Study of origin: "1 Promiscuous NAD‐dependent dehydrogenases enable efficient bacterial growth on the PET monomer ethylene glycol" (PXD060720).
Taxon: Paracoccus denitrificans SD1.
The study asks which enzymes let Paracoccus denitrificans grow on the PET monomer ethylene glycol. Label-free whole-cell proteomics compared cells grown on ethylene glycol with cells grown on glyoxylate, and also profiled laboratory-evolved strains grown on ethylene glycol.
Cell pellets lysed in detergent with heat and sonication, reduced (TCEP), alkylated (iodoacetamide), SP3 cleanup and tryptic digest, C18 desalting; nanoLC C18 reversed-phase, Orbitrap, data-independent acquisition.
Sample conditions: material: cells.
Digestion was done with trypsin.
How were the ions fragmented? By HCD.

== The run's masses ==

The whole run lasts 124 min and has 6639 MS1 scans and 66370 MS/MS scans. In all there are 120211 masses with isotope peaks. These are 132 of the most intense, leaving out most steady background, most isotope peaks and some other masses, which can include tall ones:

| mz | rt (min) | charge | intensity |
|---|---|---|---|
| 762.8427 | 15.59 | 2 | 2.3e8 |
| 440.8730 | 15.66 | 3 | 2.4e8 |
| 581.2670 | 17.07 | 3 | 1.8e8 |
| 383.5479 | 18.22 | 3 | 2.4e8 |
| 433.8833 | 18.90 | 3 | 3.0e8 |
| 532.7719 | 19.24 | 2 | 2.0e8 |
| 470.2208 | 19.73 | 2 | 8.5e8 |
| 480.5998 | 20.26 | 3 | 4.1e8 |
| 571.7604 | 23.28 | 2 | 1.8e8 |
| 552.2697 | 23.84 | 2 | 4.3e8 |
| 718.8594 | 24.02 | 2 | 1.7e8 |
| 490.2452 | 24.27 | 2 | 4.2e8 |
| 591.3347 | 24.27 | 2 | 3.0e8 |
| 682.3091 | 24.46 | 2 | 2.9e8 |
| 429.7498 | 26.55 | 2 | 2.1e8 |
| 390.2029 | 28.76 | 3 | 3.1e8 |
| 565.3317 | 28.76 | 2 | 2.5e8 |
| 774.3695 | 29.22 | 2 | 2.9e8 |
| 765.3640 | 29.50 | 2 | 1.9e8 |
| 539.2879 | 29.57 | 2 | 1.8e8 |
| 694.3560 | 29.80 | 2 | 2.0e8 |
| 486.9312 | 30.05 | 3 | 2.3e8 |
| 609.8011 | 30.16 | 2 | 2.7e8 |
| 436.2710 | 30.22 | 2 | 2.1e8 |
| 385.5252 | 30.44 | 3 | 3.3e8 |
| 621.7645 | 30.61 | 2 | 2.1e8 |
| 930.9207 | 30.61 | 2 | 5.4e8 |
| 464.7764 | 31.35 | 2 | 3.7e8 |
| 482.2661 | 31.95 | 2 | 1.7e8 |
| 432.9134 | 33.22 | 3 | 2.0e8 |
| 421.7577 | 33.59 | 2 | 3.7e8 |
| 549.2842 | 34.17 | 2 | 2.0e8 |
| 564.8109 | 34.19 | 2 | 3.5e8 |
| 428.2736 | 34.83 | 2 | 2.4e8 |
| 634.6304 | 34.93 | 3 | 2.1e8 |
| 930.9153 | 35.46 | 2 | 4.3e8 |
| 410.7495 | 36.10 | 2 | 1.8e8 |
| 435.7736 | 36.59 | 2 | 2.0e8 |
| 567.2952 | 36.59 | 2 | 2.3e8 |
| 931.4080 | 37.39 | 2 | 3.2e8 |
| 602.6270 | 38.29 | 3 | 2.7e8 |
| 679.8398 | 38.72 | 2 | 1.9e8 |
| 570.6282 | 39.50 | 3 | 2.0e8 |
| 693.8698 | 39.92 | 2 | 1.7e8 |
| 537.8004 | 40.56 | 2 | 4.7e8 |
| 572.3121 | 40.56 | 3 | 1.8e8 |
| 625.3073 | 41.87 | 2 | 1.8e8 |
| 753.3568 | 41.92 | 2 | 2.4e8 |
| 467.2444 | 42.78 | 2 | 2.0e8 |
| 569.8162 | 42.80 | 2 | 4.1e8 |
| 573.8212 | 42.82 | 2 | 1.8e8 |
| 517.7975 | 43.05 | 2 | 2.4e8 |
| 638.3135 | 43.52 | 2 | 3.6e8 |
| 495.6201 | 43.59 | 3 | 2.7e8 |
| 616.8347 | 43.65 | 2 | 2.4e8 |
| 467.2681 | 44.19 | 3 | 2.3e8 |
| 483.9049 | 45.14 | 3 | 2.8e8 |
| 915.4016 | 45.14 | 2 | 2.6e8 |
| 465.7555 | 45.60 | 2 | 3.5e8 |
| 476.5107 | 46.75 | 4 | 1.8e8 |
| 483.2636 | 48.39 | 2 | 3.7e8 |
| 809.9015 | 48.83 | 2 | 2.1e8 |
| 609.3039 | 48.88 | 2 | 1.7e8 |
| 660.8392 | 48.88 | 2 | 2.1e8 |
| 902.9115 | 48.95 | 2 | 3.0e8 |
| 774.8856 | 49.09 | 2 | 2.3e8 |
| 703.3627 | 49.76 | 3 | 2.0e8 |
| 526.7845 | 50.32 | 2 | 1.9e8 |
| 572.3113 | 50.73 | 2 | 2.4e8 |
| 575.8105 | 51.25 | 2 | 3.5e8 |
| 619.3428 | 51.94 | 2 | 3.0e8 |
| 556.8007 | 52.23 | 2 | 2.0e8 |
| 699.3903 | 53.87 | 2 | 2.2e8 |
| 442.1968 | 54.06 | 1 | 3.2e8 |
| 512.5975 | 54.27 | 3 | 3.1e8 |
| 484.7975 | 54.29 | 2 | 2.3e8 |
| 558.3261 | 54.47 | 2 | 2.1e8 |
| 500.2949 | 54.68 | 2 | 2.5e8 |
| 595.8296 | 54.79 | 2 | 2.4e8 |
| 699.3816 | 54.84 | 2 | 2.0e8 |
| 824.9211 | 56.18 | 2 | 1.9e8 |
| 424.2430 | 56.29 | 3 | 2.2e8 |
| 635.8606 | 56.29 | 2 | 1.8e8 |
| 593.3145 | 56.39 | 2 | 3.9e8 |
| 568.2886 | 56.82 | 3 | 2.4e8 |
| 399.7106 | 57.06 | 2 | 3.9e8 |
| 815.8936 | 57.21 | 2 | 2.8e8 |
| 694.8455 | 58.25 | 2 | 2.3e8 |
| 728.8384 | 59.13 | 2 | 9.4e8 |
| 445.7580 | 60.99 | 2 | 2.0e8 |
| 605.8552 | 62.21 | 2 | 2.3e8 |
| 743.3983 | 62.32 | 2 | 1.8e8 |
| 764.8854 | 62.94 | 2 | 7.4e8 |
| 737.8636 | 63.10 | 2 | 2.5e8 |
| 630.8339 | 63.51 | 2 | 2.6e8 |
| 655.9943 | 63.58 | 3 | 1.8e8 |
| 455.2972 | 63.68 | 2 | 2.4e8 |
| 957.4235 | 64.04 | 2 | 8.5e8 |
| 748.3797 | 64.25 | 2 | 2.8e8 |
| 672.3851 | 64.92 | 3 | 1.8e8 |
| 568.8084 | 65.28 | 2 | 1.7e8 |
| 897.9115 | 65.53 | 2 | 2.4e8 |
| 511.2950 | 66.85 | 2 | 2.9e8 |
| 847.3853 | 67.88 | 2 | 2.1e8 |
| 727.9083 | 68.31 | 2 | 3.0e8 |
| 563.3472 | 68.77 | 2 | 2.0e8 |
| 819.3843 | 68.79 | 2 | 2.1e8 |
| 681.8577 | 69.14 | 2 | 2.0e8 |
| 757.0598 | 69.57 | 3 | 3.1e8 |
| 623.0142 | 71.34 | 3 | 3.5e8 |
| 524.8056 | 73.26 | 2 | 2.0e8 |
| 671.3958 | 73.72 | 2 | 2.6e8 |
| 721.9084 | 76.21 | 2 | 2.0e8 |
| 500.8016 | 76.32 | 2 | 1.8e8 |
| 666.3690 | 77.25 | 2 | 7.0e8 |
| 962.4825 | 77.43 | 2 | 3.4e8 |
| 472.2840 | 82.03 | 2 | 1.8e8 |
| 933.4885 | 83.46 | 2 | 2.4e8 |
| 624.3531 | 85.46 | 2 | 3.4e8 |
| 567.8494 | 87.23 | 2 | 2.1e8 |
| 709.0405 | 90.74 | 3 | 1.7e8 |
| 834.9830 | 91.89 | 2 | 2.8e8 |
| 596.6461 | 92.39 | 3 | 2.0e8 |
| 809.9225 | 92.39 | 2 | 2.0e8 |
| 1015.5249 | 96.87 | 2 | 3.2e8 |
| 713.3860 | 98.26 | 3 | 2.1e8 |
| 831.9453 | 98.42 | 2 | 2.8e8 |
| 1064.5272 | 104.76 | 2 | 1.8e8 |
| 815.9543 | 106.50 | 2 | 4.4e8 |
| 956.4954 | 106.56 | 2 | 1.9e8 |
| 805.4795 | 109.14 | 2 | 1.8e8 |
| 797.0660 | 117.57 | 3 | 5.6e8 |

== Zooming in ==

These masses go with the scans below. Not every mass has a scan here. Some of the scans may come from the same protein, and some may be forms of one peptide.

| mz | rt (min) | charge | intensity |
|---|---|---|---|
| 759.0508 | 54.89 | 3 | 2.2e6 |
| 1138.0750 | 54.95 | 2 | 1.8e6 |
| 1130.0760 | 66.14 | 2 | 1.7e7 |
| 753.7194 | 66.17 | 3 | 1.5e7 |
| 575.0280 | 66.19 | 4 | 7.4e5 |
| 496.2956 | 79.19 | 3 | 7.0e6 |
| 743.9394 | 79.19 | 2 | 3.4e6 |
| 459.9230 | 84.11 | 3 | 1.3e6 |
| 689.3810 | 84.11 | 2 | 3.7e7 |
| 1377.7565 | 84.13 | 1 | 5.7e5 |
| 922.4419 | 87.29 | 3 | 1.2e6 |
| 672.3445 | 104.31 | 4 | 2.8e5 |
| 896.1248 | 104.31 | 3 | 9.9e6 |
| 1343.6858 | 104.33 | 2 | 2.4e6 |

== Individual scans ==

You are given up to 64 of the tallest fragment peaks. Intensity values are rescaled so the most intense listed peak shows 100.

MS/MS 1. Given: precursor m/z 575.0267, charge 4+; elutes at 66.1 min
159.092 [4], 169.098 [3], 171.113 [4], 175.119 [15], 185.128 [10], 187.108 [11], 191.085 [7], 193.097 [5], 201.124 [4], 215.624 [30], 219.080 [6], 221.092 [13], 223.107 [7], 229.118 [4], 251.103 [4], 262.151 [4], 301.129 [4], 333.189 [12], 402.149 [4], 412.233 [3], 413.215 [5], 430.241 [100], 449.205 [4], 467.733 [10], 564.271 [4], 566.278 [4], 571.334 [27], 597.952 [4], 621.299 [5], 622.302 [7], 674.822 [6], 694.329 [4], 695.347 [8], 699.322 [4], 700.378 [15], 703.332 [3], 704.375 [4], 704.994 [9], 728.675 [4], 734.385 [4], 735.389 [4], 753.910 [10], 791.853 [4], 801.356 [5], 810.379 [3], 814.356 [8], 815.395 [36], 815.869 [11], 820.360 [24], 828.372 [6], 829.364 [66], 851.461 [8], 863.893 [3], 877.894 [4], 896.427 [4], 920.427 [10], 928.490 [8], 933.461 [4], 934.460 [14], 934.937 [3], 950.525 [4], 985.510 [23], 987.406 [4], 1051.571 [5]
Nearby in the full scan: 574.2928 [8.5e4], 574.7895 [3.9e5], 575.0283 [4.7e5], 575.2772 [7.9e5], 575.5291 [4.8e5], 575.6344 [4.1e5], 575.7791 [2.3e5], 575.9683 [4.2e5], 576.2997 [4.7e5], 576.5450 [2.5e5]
Peak labels: y1 +R (175.119), y2 +S (262.151), y3 +A (333.189), y4 +P (430.241), y4(2+) (215.624), y16(2+) (810.379), y18(2+) +TA (896.427), b2 +IA (185.128), b10 (987.406), y4-H2O (412.233), y4-NH3 (413.215)
First choice: IASYATAGVDPQIMGSGPIPASR with a calcium ion in place of two protons (+37.947 Da); the site is not settled
Reliability: 40%
Other contenders: none close

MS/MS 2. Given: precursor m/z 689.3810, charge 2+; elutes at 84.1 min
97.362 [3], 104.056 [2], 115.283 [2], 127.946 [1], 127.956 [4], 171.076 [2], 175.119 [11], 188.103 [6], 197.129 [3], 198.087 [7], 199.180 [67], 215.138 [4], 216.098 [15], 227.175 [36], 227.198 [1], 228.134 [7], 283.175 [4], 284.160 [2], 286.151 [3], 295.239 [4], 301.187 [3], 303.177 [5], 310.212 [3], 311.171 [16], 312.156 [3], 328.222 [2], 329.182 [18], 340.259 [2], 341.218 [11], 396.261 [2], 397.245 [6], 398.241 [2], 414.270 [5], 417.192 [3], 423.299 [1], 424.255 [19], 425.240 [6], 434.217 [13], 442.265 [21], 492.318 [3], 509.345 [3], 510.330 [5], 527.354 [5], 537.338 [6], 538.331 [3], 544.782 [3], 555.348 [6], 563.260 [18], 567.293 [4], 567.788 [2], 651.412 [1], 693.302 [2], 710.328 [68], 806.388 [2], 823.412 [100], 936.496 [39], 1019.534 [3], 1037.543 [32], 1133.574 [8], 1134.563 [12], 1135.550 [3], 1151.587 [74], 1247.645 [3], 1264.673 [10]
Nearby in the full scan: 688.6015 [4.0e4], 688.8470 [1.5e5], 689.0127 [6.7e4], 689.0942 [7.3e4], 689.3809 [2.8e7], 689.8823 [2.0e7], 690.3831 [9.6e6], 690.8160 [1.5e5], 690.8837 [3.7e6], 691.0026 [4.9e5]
Peak labels: y1 +R (175.119), y2 +Q (303.177), y3 +M (434.217), y4 +E (563.260), y5 +F (710.328), y6 +L (823.412), y7 +L (936.496), y8 +T (1037.543), y9 +N (1151.587), y10 +L (1264.673), b2 +IL (227.175), b3 +N (341.218), b4 +T (442.265), b5 +L (555.348), y2-NH3 (286.151), y3-NH3 (417.192), y5-NH3 (693.302), y6-NH3 (806.388), y8-H2O (1019.534), y9-H2O (1133.574), y9-NH3 (1134.563), y9-H2O(2+) (567.293), y9-NH3(2+) (567.788), y10-NH3 (1247.645), b4-H2O (424.255), b4-NH3 (425.240), b5-H2O (537.338), b6-NH3 (651.412), a2 (199.180), a4 (414.270), a5 (527.354), internal-NT-CO (188.103), internal-TL-H2O (197.129), internal-NT-H2O (198.087), internal-TL (215.138), internal-NT (216.098), internal-LN (228.134), internal-TLL-H2O (310.212), internal-LNT-H2O (311.171), internal-TLL (328.222), internal-LNT (329.182)
First choice: ILNTLLFEMQR
Reliability: 99%
Other contenders: none close

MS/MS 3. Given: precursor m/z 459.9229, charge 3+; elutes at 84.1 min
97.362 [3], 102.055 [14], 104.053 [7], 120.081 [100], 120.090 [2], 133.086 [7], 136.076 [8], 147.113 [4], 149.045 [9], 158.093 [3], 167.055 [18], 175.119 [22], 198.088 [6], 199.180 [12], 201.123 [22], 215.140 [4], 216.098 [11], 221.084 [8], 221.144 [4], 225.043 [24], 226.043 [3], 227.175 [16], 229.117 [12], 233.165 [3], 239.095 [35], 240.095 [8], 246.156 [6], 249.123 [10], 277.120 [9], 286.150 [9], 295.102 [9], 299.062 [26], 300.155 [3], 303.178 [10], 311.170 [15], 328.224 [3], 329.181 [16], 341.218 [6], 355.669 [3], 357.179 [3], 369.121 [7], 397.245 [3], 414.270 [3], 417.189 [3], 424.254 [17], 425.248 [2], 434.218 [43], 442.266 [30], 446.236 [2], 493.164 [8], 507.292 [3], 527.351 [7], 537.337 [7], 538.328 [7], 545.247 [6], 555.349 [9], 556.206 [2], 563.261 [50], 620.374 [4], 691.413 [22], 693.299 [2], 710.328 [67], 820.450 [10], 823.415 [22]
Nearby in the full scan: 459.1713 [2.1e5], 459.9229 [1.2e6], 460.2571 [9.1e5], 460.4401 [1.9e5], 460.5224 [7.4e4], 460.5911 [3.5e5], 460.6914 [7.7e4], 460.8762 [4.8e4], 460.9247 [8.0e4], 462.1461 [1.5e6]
The same neutral mass as scan 2, at another charge and at about the same time. The peaks in common include scan 2's b4, b5, y1, y2, y3, y4, y5 and y6.
Peak labels: y1 +R (175.119), y2 +Q (303.178), y3 +M (434.218), y4 +E (563.261), y5 +F (710.328), y5(2+) (355.669), y6 +L (823.415), b2 +IL (227.175), b3 +N (341.218), b4 +T (442.266), b5 +L (555.349), y1-NH3 (158.093), y2-NH3 (286.150), y3-NH3 (417.189), y4-H2O (545.247), y5-NH3 (693.299), b4-H2O (424.254), b5-H2O (537.337), b5-NH3 (538.328), a2 (199.180), a4 (414.270), internal-NT-H2O (198.088), internal-TL (215.140), internal-NT (216.098), internal-FE-CO (249.123), internal-FE (277.120), internal-LNT-H2O (311.170), internal-TLL (328.224), internal-LNT (329.181), immonium E (102.055), immonium M (104.053), immonium F (120.081)
First choice: ILNTLLFEMQR
Reliability: 99%
Other contenders: none close

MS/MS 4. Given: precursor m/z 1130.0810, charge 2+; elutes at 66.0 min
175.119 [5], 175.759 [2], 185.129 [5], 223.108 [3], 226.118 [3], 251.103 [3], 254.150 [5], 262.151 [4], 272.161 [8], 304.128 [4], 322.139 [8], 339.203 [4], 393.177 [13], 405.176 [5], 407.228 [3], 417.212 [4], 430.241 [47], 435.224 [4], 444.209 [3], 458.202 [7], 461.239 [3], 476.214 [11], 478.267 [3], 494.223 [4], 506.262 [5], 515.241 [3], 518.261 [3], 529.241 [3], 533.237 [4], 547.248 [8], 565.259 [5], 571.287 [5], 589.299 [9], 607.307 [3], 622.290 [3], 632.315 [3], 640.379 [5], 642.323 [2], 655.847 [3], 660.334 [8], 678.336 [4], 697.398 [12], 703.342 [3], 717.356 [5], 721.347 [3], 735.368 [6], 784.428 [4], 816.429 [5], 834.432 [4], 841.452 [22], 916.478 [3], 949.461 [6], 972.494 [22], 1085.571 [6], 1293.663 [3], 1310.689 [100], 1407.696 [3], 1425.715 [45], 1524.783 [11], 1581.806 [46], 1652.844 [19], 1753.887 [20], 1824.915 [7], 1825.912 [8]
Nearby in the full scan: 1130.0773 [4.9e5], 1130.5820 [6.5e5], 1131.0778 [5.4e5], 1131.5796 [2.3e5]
Peak labels: y1 +R (175.119), y2 +S (262.151), y4 +PA (430.241), y6 +PI (640.379), y7 +G (697.398), y8 +S (784.428), y9 +G (841.452), y10 +M (972.494), y11 +I (1085.571), y13 +PQ (1310.689), y13(2+) (655.847), y14 +D (1425.715), y15 +V (1524.783), y16 +G (1581.806), y17 +A (1652.844), y18 +T (1753.887), y19 +A (1824.915), b2 +IA (185.129), b3 +S (272.161), b4 +Y (435.224), b5 +A (506.262), b6 +T (607.307), b8 +AG (735.368), b9 +V (834.432), b10 +D (949.461), y13-NH3 (1293.663), y14-H2O (1407.696), b3-H2O (254.150), b4-H2O (417.212), b6-H2O (589.299), b7-H2O (660.334), b8-H2O (717.356), b9-H2O (816.429), a4 (407.228), a5 (478.267), internal-SY-CO (223.108), internal-PQ (226.118), internal-SY (251.103), internal-ASY-H2O (304.128), internal-ASY (322.139), internal-PQI (339.203), internal-ASYA (393.177), y19 iso1 (1825.912)
First choice: IASYATAGVDPQIMGSGPIPASR
Reliability: 90%
Other contenders: none close

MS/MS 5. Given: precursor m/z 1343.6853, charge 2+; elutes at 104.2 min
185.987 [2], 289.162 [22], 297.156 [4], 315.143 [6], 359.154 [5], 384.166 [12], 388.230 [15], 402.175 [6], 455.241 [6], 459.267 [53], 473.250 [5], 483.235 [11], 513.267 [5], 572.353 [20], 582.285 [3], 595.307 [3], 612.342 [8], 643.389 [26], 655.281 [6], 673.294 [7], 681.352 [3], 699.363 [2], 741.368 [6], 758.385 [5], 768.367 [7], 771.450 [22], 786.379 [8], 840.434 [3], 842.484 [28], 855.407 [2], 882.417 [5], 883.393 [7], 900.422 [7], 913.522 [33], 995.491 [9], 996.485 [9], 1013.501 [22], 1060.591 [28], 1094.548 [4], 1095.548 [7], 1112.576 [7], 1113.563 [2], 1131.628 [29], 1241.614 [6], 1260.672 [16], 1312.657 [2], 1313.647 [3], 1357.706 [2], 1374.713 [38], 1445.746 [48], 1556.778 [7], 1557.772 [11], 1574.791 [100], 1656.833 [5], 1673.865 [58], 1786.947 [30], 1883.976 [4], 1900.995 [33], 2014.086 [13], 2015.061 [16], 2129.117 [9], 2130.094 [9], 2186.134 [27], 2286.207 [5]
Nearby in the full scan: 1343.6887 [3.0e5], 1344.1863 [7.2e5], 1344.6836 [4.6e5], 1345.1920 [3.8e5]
Peak labels: y2 +NR (289.162), y3 +V (388.230), y4 +A (459.267), y5 +I (572.353), y6 +A (643.389), y7 +Q (771.450), y8 +A (842.484), y9 +A (913.522), y10 +F (1060.591), y11 +A (1131.628), y12 +E (1260.672), y13 +N (1374.713), y14 +A (1445.746), y15 +E (1574.791), y16 +V (1673.865), y17 +L (1786.947), y18 +N (1900.995), y19 +L (2014.086), y20 +D (2129.117), y21 +G (2186.134), b3 +AGW (315.143), b4 +S (402.175), b7 +VGD (673.294), b8 +L (786.379), b9 +N (900.422), b10 +L (1013.501), b11 +V (1112.576), b12 +E (1241.614), b13 +A (1312.657), y15-H2O (1556.778), y15-NH3 (1557.772), y16-NH3 (1656.833), y18-NH3 (1883.976), b4-H2O (384.166), b5-H2O (483.235), b7-H2O (655.281), b8-H2O (768.367), b9-H2O (882.417), b9-NH3 (883.393), b10-H2O (995.491), b10-NH3 (996.485), b11-NH3 (1095.548), a8 (758.385), internal-SVGD (359.154)
First choice: AGWSVGDLNLVEANEAFAAQAIAVNR
Reliability: 99%
Other contenders: none close

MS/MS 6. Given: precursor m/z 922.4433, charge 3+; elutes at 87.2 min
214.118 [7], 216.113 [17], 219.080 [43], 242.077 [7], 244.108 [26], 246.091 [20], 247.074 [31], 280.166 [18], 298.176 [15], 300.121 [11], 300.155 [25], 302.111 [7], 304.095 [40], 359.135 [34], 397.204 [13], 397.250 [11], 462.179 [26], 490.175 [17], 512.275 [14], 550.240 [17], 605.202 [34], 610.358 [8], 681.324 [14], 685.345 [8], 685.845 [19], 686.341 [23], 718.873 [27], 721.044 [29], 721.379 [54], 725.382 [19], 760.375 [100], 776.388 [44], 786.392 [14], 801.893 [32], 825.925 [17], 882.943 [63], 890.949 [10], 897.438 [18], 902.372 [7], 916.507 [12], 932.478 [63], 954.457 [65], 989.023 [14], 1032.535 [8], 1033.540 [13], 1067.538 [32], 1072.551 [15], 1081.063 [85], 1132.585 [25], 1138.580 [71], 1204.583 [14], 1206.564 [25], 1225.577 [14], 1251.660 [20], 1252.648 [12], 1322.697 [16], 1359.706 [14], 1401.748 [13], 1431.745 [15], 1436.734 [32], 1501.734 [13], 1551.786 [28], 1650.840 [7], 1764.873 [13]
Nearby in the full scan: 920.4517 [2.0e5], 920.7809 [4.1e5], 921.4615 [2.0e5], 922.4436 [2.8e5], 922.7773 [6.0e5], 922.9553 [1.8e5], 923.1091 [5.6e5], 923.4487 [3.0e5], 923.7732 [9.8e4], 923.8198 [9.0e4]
Peak labels: y6 (550.240), y8 +PI (760.375), y9 +H (897.438), y10 +G (954.457), y11 +I (1067.538), y12 +A (1138.580), y13 +I (1251.660), y14 +A (1322.697), y16 +GG (1436.734), y16(2+) (718.873), y17(2+) +N[+0.9840] (776.388), y18 +V (1650.840), y18(2+) (825.925), y19 +N (1764.873), y19(2+) (882.943), y20(2+) +V (932.478), y21(2+) +I (989.023), y22(2+) +S (1032.535), y23(2+) +P (1081.063), b2 +DM (247.074), b3 +G (304.095), b4 +W (490.175), b5 +D (605.202), b8 +PSI (902.372), y23-NH3(2+) (1072.551), a2 (219.080), a4 (462.179), internal-VN (214.118), internal-GW-CO (216.113), internal-GW (244.108), internal-PSI-H2O (280.166), internal-PSI (298.176), internal-DPS (300.121), internal-WD (302.111), internal-GWD (359.135), internal-PSIVNV (610.358)
First choice: DMGWDPSIVNVN[+0.9840]GGAIAIGHPIGASGCR
Reliability: 90%
Other contenders: none close

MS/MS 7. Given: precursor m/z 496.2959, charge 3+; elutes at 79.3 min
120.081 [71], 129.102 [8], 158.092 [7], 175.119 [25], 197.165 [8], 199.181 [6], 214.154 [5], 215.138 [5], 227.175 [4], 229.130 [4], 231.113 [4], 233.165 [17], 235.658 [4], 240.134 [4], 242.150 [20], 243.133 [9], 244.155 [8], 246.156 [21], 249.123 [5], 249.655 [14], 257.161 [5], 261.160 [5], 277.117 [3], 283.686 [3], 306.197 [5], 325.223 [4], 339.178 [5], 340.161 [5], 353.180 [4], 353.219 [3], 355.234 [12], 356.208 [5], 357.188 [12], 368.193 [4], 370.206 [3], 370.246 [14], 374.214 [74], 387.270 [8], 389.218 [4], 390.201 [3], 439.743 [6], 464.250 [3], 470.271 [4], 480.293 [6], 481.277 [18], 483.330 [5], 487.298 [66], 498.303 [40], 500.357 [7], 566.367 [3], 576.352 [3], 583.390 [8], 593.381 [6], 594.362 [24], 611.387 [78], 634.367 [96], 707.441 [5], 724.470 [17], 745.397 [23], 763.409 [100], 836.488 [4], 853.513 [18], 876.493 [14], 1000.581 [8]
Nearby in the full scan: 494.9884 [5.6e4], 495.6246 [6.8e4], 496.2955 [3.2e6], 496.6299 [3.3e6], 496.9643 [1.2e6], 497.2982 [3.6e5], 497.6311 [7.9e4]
Peak labels: y1 +R (175.119), y2 +A (246.156), y3 +Q (374.214), y4 +I (487.298), y4(2+) (244.155), y5 +F (634.367), y6 +E (763.409), y7 +L (876.493), b2 +KQ (257.161), b3 +I (370.246), b4 +Q (498.303), b4(2+) (249.655), b5 +L (611.387), b5(2+) (306.197), b6 +L (724.470), b7 +E (853.513), b8 +F (1000.581), y1-NH3 (158.092), y2-NH3 (229.130), y3-NH3 (357.188), y4-NH3 (470.271), y6-H2O (745.397), b2-NH3 (240.134), b2-H2O(2+) (120.081), b3-NH3 (353.219), b4-H2O (480.293), b4-NH3 (481.277), b5-H2O (593.381), b5-NH3 (594.362), b6-NH3 (707.441), b7-NH3 (836.488), a5 (583.390), internal-LL-CO (199.181), internal-QI-CO (214.154), internal-LE-CO (215.138), internal-LL (227.175), internal-FI-CO (233.165), internal-QI (242.150), internal-LE (243.133), internal-EF-CO (249.123), internal-FI (261.160), internal-EF (277.117), internal-IQL (355.234), internal-QIQ (370.206), internal-FIQ (389.218), internal-LEF (390.201)
First choice: KQIQLLEFIQAR
Reliability: 99%
Other contenders: none close

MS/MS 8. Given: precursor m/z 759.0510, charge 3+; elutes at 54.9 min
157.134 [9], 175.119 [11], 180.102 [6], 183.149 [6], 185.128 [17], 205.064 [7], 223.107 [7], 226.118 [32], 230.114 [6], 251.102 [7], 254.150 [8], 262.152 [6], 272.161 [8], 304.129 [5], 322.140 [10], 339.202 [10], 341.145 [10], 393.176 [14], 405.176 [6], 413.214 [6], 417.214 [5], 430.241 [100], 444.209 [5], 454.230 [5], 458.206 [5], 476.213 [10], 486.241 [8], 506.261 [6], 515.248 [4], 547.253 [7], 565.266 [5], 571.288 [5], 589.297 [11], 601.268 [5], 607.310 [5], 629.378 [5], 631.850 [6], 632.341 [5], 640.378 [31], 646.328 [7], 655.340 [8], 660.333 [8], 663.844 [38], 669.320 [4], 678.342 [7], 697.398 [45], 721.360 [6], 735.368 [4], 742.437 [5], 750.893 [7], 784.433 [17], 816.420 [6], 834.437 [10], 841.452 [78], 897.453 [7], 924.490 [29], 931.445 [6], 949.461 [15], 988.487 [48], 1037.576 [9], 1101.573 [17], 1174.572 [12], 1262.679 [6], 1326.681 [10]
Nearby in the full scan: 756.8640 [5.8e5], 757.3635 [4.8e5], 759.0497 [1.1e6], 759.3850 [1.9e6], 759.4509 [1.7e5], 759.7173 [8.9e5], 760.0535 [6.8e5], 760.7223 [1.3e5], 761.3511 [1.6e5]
Relative to scan 4, this peptide measures about 15.98 Da heavier. Shared peaks include that scan's b10, y1, y2, y4, y6, y7, y8 and y9. Moved by the same mass, divided by the ion's charge: scan 4's y10 to 988.487, y11 to 1101.573, y13 to 1326.681, y13(2+) to 663.844.
Peak labels: y1 +R (175.119), y2 +S (262.152), y4 +PA (430.241), y6 +PI (640.378), y7 +G (697.398), y8 +S (784.433), y9 +G (841.452), y10 +M(+15.99) (988.487), y11 +I (1101.573), y13 +PQ (1326.681), y13(2+) (663.844), y14(2+) +D (721.360), b2 +IA (185.128), b3 +S (272.161), b5 +YA (506.261), b6 +T (607.310), b7 +A (678.342), b8 +G (735.368), b9 +V (834.437), b10 +D (949.461), b12 +PQ (1174.572), y4-NH3 (413.214), y10-CH4SO (924.490), y11-CH4SO (1037.576), y13-CH4SO (1262.679), y13-CH4SO(2+) (631.850), b3-H2O (254.150), b4-H2O (417.214), b6-H2O (589.297), b7-H2O (660.333), b9-H2O (816.420), b10-H2O (931.445), a2 (157.134), internal-M(+15.99)G (205.064), internal-SY-CO (223.107), internal-PQ (226.118), internal-TAG (230.114), internal-SY (251.102), internal-ASY-H2O (304.129), internal-ASY (322.140), internal-PQI (339.202), internal-DPQ (341.145), internal-ASYA (393.176), internal-DPQI (454.230), internal-PQIM(+15.99) (486.241)
First choice: IASYATAGVDPQIM(+15.99)GSGPIPASR
Reliability: 99%
Other contenders: none close

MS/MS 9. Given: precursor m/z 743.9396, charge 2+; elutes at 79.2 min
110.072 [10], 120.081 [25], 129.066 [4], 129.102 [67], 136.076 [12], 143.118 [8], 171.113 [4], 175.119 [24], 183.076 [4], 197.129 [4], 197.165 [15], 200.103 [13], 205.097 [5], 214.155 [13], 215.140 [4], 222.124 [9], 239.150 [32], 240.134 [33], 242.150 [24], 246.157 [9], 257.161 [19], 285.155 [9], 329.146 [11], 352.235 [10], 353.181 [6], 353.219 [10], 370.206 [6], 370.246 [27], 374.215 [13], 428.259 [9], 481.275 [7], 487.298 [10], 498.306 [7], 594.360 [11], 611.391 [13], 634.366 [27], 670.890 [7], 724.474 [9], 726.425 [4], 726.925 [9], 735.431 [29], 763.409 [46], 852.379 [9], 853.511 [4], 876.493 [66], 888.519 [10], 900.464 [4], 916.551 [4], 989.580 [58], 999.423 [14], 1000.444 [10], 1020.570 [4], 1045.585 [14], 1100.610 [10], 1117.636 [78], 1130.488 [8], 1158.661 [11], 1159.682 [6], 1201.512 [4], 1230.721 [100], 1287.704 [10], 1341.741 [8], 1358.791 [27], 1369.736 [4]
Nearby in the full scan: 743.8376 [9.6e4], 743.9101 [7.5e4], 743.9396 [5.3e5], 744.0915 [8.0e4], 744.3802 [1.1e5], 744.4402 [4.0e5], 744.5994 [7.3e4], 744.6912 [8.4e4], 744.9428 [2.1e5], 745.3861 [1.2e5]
The same neutral mass as scan 7, in a different charge state and at about the same time. The peaks in common include scan 7's b7, y1, y2, y3, y4, y5, y6 and y7.
Peak labels: y1 +R (175.119), y2 +A (246.157), y3 +Q (374.215), y4 +I (487.298), y5 +F (634.366), y6 +E (763.409), y7 +L (876.493), y8 +L (989.580), y9 +Q (1117.636), y10 +I (1230.721), y11 +Q (1358.791), b2 +KQ (257.161), b3 +I (370.246), b4 +Q (498.306), b5 +L (611.391), b6 +L (724.474), b7 +E (853.511), y9-NH3 (1100.610), y11-NH3 (1341.741), y11-H2O(2+) (670.890), b2-H2O (239.150), b2-NH3 (240.134), b3-H2O (352.235), b3-NH3 (353.219), b4-NH3 (481.275), b5-NH3 (594.360), p-NH3(2+) (735.431), internal-QA (200.103), internal-QI-CO (214.155), internal-QI (242.150), internal-QIQ (370.206), immonium F (120.081)
First choice: KQIQLLEFIQAR
Reliability: 99%
Other contenders: none close

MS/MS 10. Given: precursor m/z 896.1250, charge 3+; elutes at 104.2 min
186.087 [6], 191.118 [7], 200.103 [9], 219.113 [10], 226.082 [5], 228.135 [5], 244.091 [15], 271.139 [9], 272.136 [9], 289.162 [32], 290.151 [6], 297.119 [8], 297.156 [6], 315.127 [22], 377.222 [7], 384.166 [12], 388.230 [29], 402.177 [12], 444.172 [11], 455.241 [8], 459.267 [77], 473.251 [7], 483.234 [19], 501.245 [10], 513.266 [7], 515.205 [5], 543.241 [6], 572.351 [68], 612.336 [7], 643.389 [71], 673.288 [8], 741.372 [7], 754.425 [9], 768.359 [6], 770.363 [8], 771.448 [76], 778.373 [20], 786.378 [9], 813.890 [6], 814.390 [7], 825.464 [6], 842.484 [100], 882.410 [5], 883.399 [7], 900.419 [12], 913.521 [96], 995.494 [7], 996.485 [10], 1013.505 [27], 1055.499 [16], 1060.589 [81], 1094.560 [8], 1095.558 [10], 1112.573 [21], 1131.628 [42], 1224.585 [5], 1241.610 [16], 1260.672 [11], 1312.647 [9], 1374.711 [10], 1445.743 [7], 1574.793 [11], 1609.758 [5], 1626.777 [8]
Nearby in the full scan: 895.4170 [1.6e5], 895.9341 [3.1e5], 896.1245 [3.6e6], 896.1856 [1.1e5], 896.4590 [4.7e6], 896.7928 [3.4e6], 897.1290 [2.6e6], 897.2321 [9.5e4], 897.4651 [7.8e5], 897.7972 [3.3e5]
The same neutral mass as scan 5, in a different charge state and at about the same time. Shared peaks include that scan's y8, y9, y10, y11, y12, y13, y14 and y15.
Peak labels: y2 +NR (289.162), y3 +V (388.230), y4 +A (459.267), y5 +I (572.351), y6 +A (643.389), y7 +Q (771.448), y8 +A (842.484), y9 +A (913.521), y10 +F (1060.589), y11 +A (1131.628), y12 +E (1260.672), y13 +N (1374.711), y14 +A (1445.743), y15 +E (1574.793), b4 (402.177), b5 +V (501.245), b7 +GD (673.288), b8 +L (786.378), b9 +N (900.419), b10 +L (1013.505), b11 +V (1112.573), b12 +E (1241.610), b13 +A (1312.647), b16 +NEA (1626.777), y2-NH3 (272.136), y7-NH3 (754.425), y8-NH3 (825.464), b4-H2O (384.166), b5-H2O (483.234), b9-H2O (882.410), b9-NH3 (883.399), b10-H2O (995.494), b10-NH3 (996.485), b11-H2O (1094.560), b12-NH3 (1224.585), b16-NH3 (1609.758), a5 (473.251), internal-AN (186.087), internal-AF-CO (191.118), internal-AQ (200.103), internal-AF (219.113), internal-NE-H2O (226.082), internal-LN (228.135), internal-NE (244.091), internal-AAQ (271.139), internal-AFA (290.151), internal-EAN-H2O (297.119), internal-EAN (315.127), internal-EANE (444.172), b11-H2O iso1 (1095.558)
First choice: AGWSVGDLNLVEANEAFAAQAIAVNR
Reliability: 99%
Other contenders: none close

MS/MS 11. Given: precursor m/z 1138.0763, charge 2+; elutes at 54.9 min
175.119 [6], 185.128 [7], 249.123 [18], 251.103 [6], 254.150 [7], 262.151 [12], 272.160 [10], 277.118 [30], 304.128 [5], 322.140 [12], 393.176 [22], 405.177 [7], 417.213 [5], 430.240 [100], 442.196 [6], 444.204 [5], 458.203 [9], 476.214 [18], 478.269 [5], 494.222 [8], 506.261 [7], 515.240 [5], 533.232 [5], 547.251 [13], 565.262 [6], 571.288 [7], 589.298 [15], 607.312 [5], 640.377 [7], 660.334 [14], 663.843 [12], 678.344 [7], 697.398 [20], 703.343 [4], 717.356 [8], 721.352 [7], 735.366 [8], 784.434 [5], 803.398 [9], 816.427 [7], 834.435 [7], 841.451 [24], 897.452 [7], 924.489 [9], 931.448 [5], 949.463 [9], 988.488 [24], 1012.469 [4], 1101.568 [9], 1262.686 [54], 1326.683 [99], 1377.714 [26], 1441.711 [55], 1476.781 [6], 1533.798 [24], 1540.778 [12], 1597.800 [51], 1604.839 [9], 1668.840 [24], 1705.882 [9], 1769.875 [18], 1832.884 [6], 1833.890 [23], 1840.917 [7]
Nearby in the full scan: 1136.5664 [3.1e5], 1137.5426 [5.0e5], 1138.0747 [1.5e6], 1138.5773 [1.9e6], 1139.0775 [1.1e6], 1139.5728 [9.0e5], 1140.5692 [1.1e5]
The same neutral mass as scan 8, in a different charge state and at about the same time. Recurring here: scan 8's y7, y8, y9, y10, y11, y13, y13(2+) and y14(2+).
Peak labels: y1 +R (175.119), y2 +S (262.151), y4 +PA (430.240), y6 +PI (640.377), y7 +G (697.398), y8 +S (784.434), y9 +G (841.451), y10 +M(+15.99) (988.488), y11 +I (1101.568), y13 +PQ (1326.683), y13(2+) (663.843), y14 +D (1441.711), y14(2+) (721.352), y15 +V (1540.778), y16 +G (1597.800), y17 +A (1668.840), y18 +T (1769.875), y19 +A (1840.917), b2 +IA (185.128), b3 +S (272.160), b5 +YA (506.261), b6 +T (607.312), b7 +A (678.344), b8 +G (735.366), b9 +V (834.435), b10 +D (949.463), y10-CH4SO (924.489), y13-CH4SO (1262.686), y14-CH4SO (1377.714), y15-CH4SO (1476.781), y16-CH4SO (1533.798), y17-CH4SO (1604.839), y18-CH4SO (1705.882), b3-H2O (254.150), b4-H2O (417.213), b6-H2O (589.298), b7-H2O (660.334), b8-H2O (717.356), b9-H2O (816.427), b10-H2O (931.448), a5 (478.269), internal-SY (251.103), internal-ASY-H2O (304.128), internal-ASY (322.140), internal-ASYA (393.176), internal-IM(+15.99)GS (405.177)
First choice: IASYATAGVDPQIM(+15.99)GSGPIPASR
Reliability: 99%
Other contenders: none close

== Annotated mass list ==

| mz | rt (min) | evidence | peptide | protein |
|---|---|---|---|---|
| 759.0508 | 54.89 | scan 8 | IASYATAGVDPQIM(+15.99)GSGPIPASR | Acetyl-CoA acetyltransferase (A1B3M4) |
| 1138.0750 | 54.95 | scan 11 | IASYATAGVDPQIM(+15.99)GSGPIPASR | Acetyl-CoA acetyltransferase (A1B3M4) |
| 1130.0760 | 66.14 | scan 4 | IASYATAGVDPQIMGSGPIPASR | Acetyl-CoA acetyltransferase (A1B3M4) |
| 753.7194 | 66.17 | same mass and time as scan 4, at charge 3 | IASYATAGVDPQIMGSGPIPASR | Acetyl-CoA acetyltransferase (A1B3M4) |
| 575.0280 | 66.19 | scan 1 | IASYATAGVDPQIMGSGPIPASR and a calcium ion in place of two protons (+37.947 Da), position not fixed by the fragments (only a guess) | Acetyl-CoA acetyltransferase (A1B3M4), if the peptide is right |
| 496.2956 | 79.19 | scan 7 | KQIQLLEFIQAR | lexA |
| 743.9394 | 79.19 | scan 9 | KQIQLLEFIQAR | lexA |
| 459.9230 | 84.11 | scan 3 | ILNTLLFEMQR | Acetyl-CoA acetyltransferase (A1B3M4) |
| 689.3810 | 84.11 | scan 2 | ILNTLLFEMQR | Acetyl-CoA acetyltransferase (A1B3M4) |
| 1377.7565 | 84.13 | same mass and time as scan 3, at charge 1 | ILNTLLFEMQR | Acetyl-CoA acetyltransferase (A1B3M4) |
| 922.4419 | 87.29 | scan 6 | DMGWDPSIVNVN[+0.9840]GGAIAIGHPIGASGCR | Acetyl-CoA acetyltransferase (A1B3M4) |
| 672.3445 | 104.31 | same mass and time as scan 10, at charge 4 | AGWSVGDLNLVEANEAFAAQAIAVNR | Acetyl-CoA acetyltransferase (A1B3M4) |
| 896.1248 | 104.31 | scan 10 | AGWSVGDLNLVEANEAFAAQAIAVNR | Acetyl-CoA acetyltransferase (A1B3M4) |
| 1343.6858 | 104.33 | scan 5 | AGWSVGDLNLVEANEAFAAQAIAVNR | Acetyl-CoA acetyltransferase (A1B3M4) |

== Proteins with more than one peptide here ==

- Scans 2, 3, 4, 5, 6, 8, 10 and 11: 4 peptides of Acetyl-CoA acetyltransferase (Pden_2026, A1B3M4). These scans cover residues 274-296 and 302-366 of its 391 residues. Scan 1 may belong here too.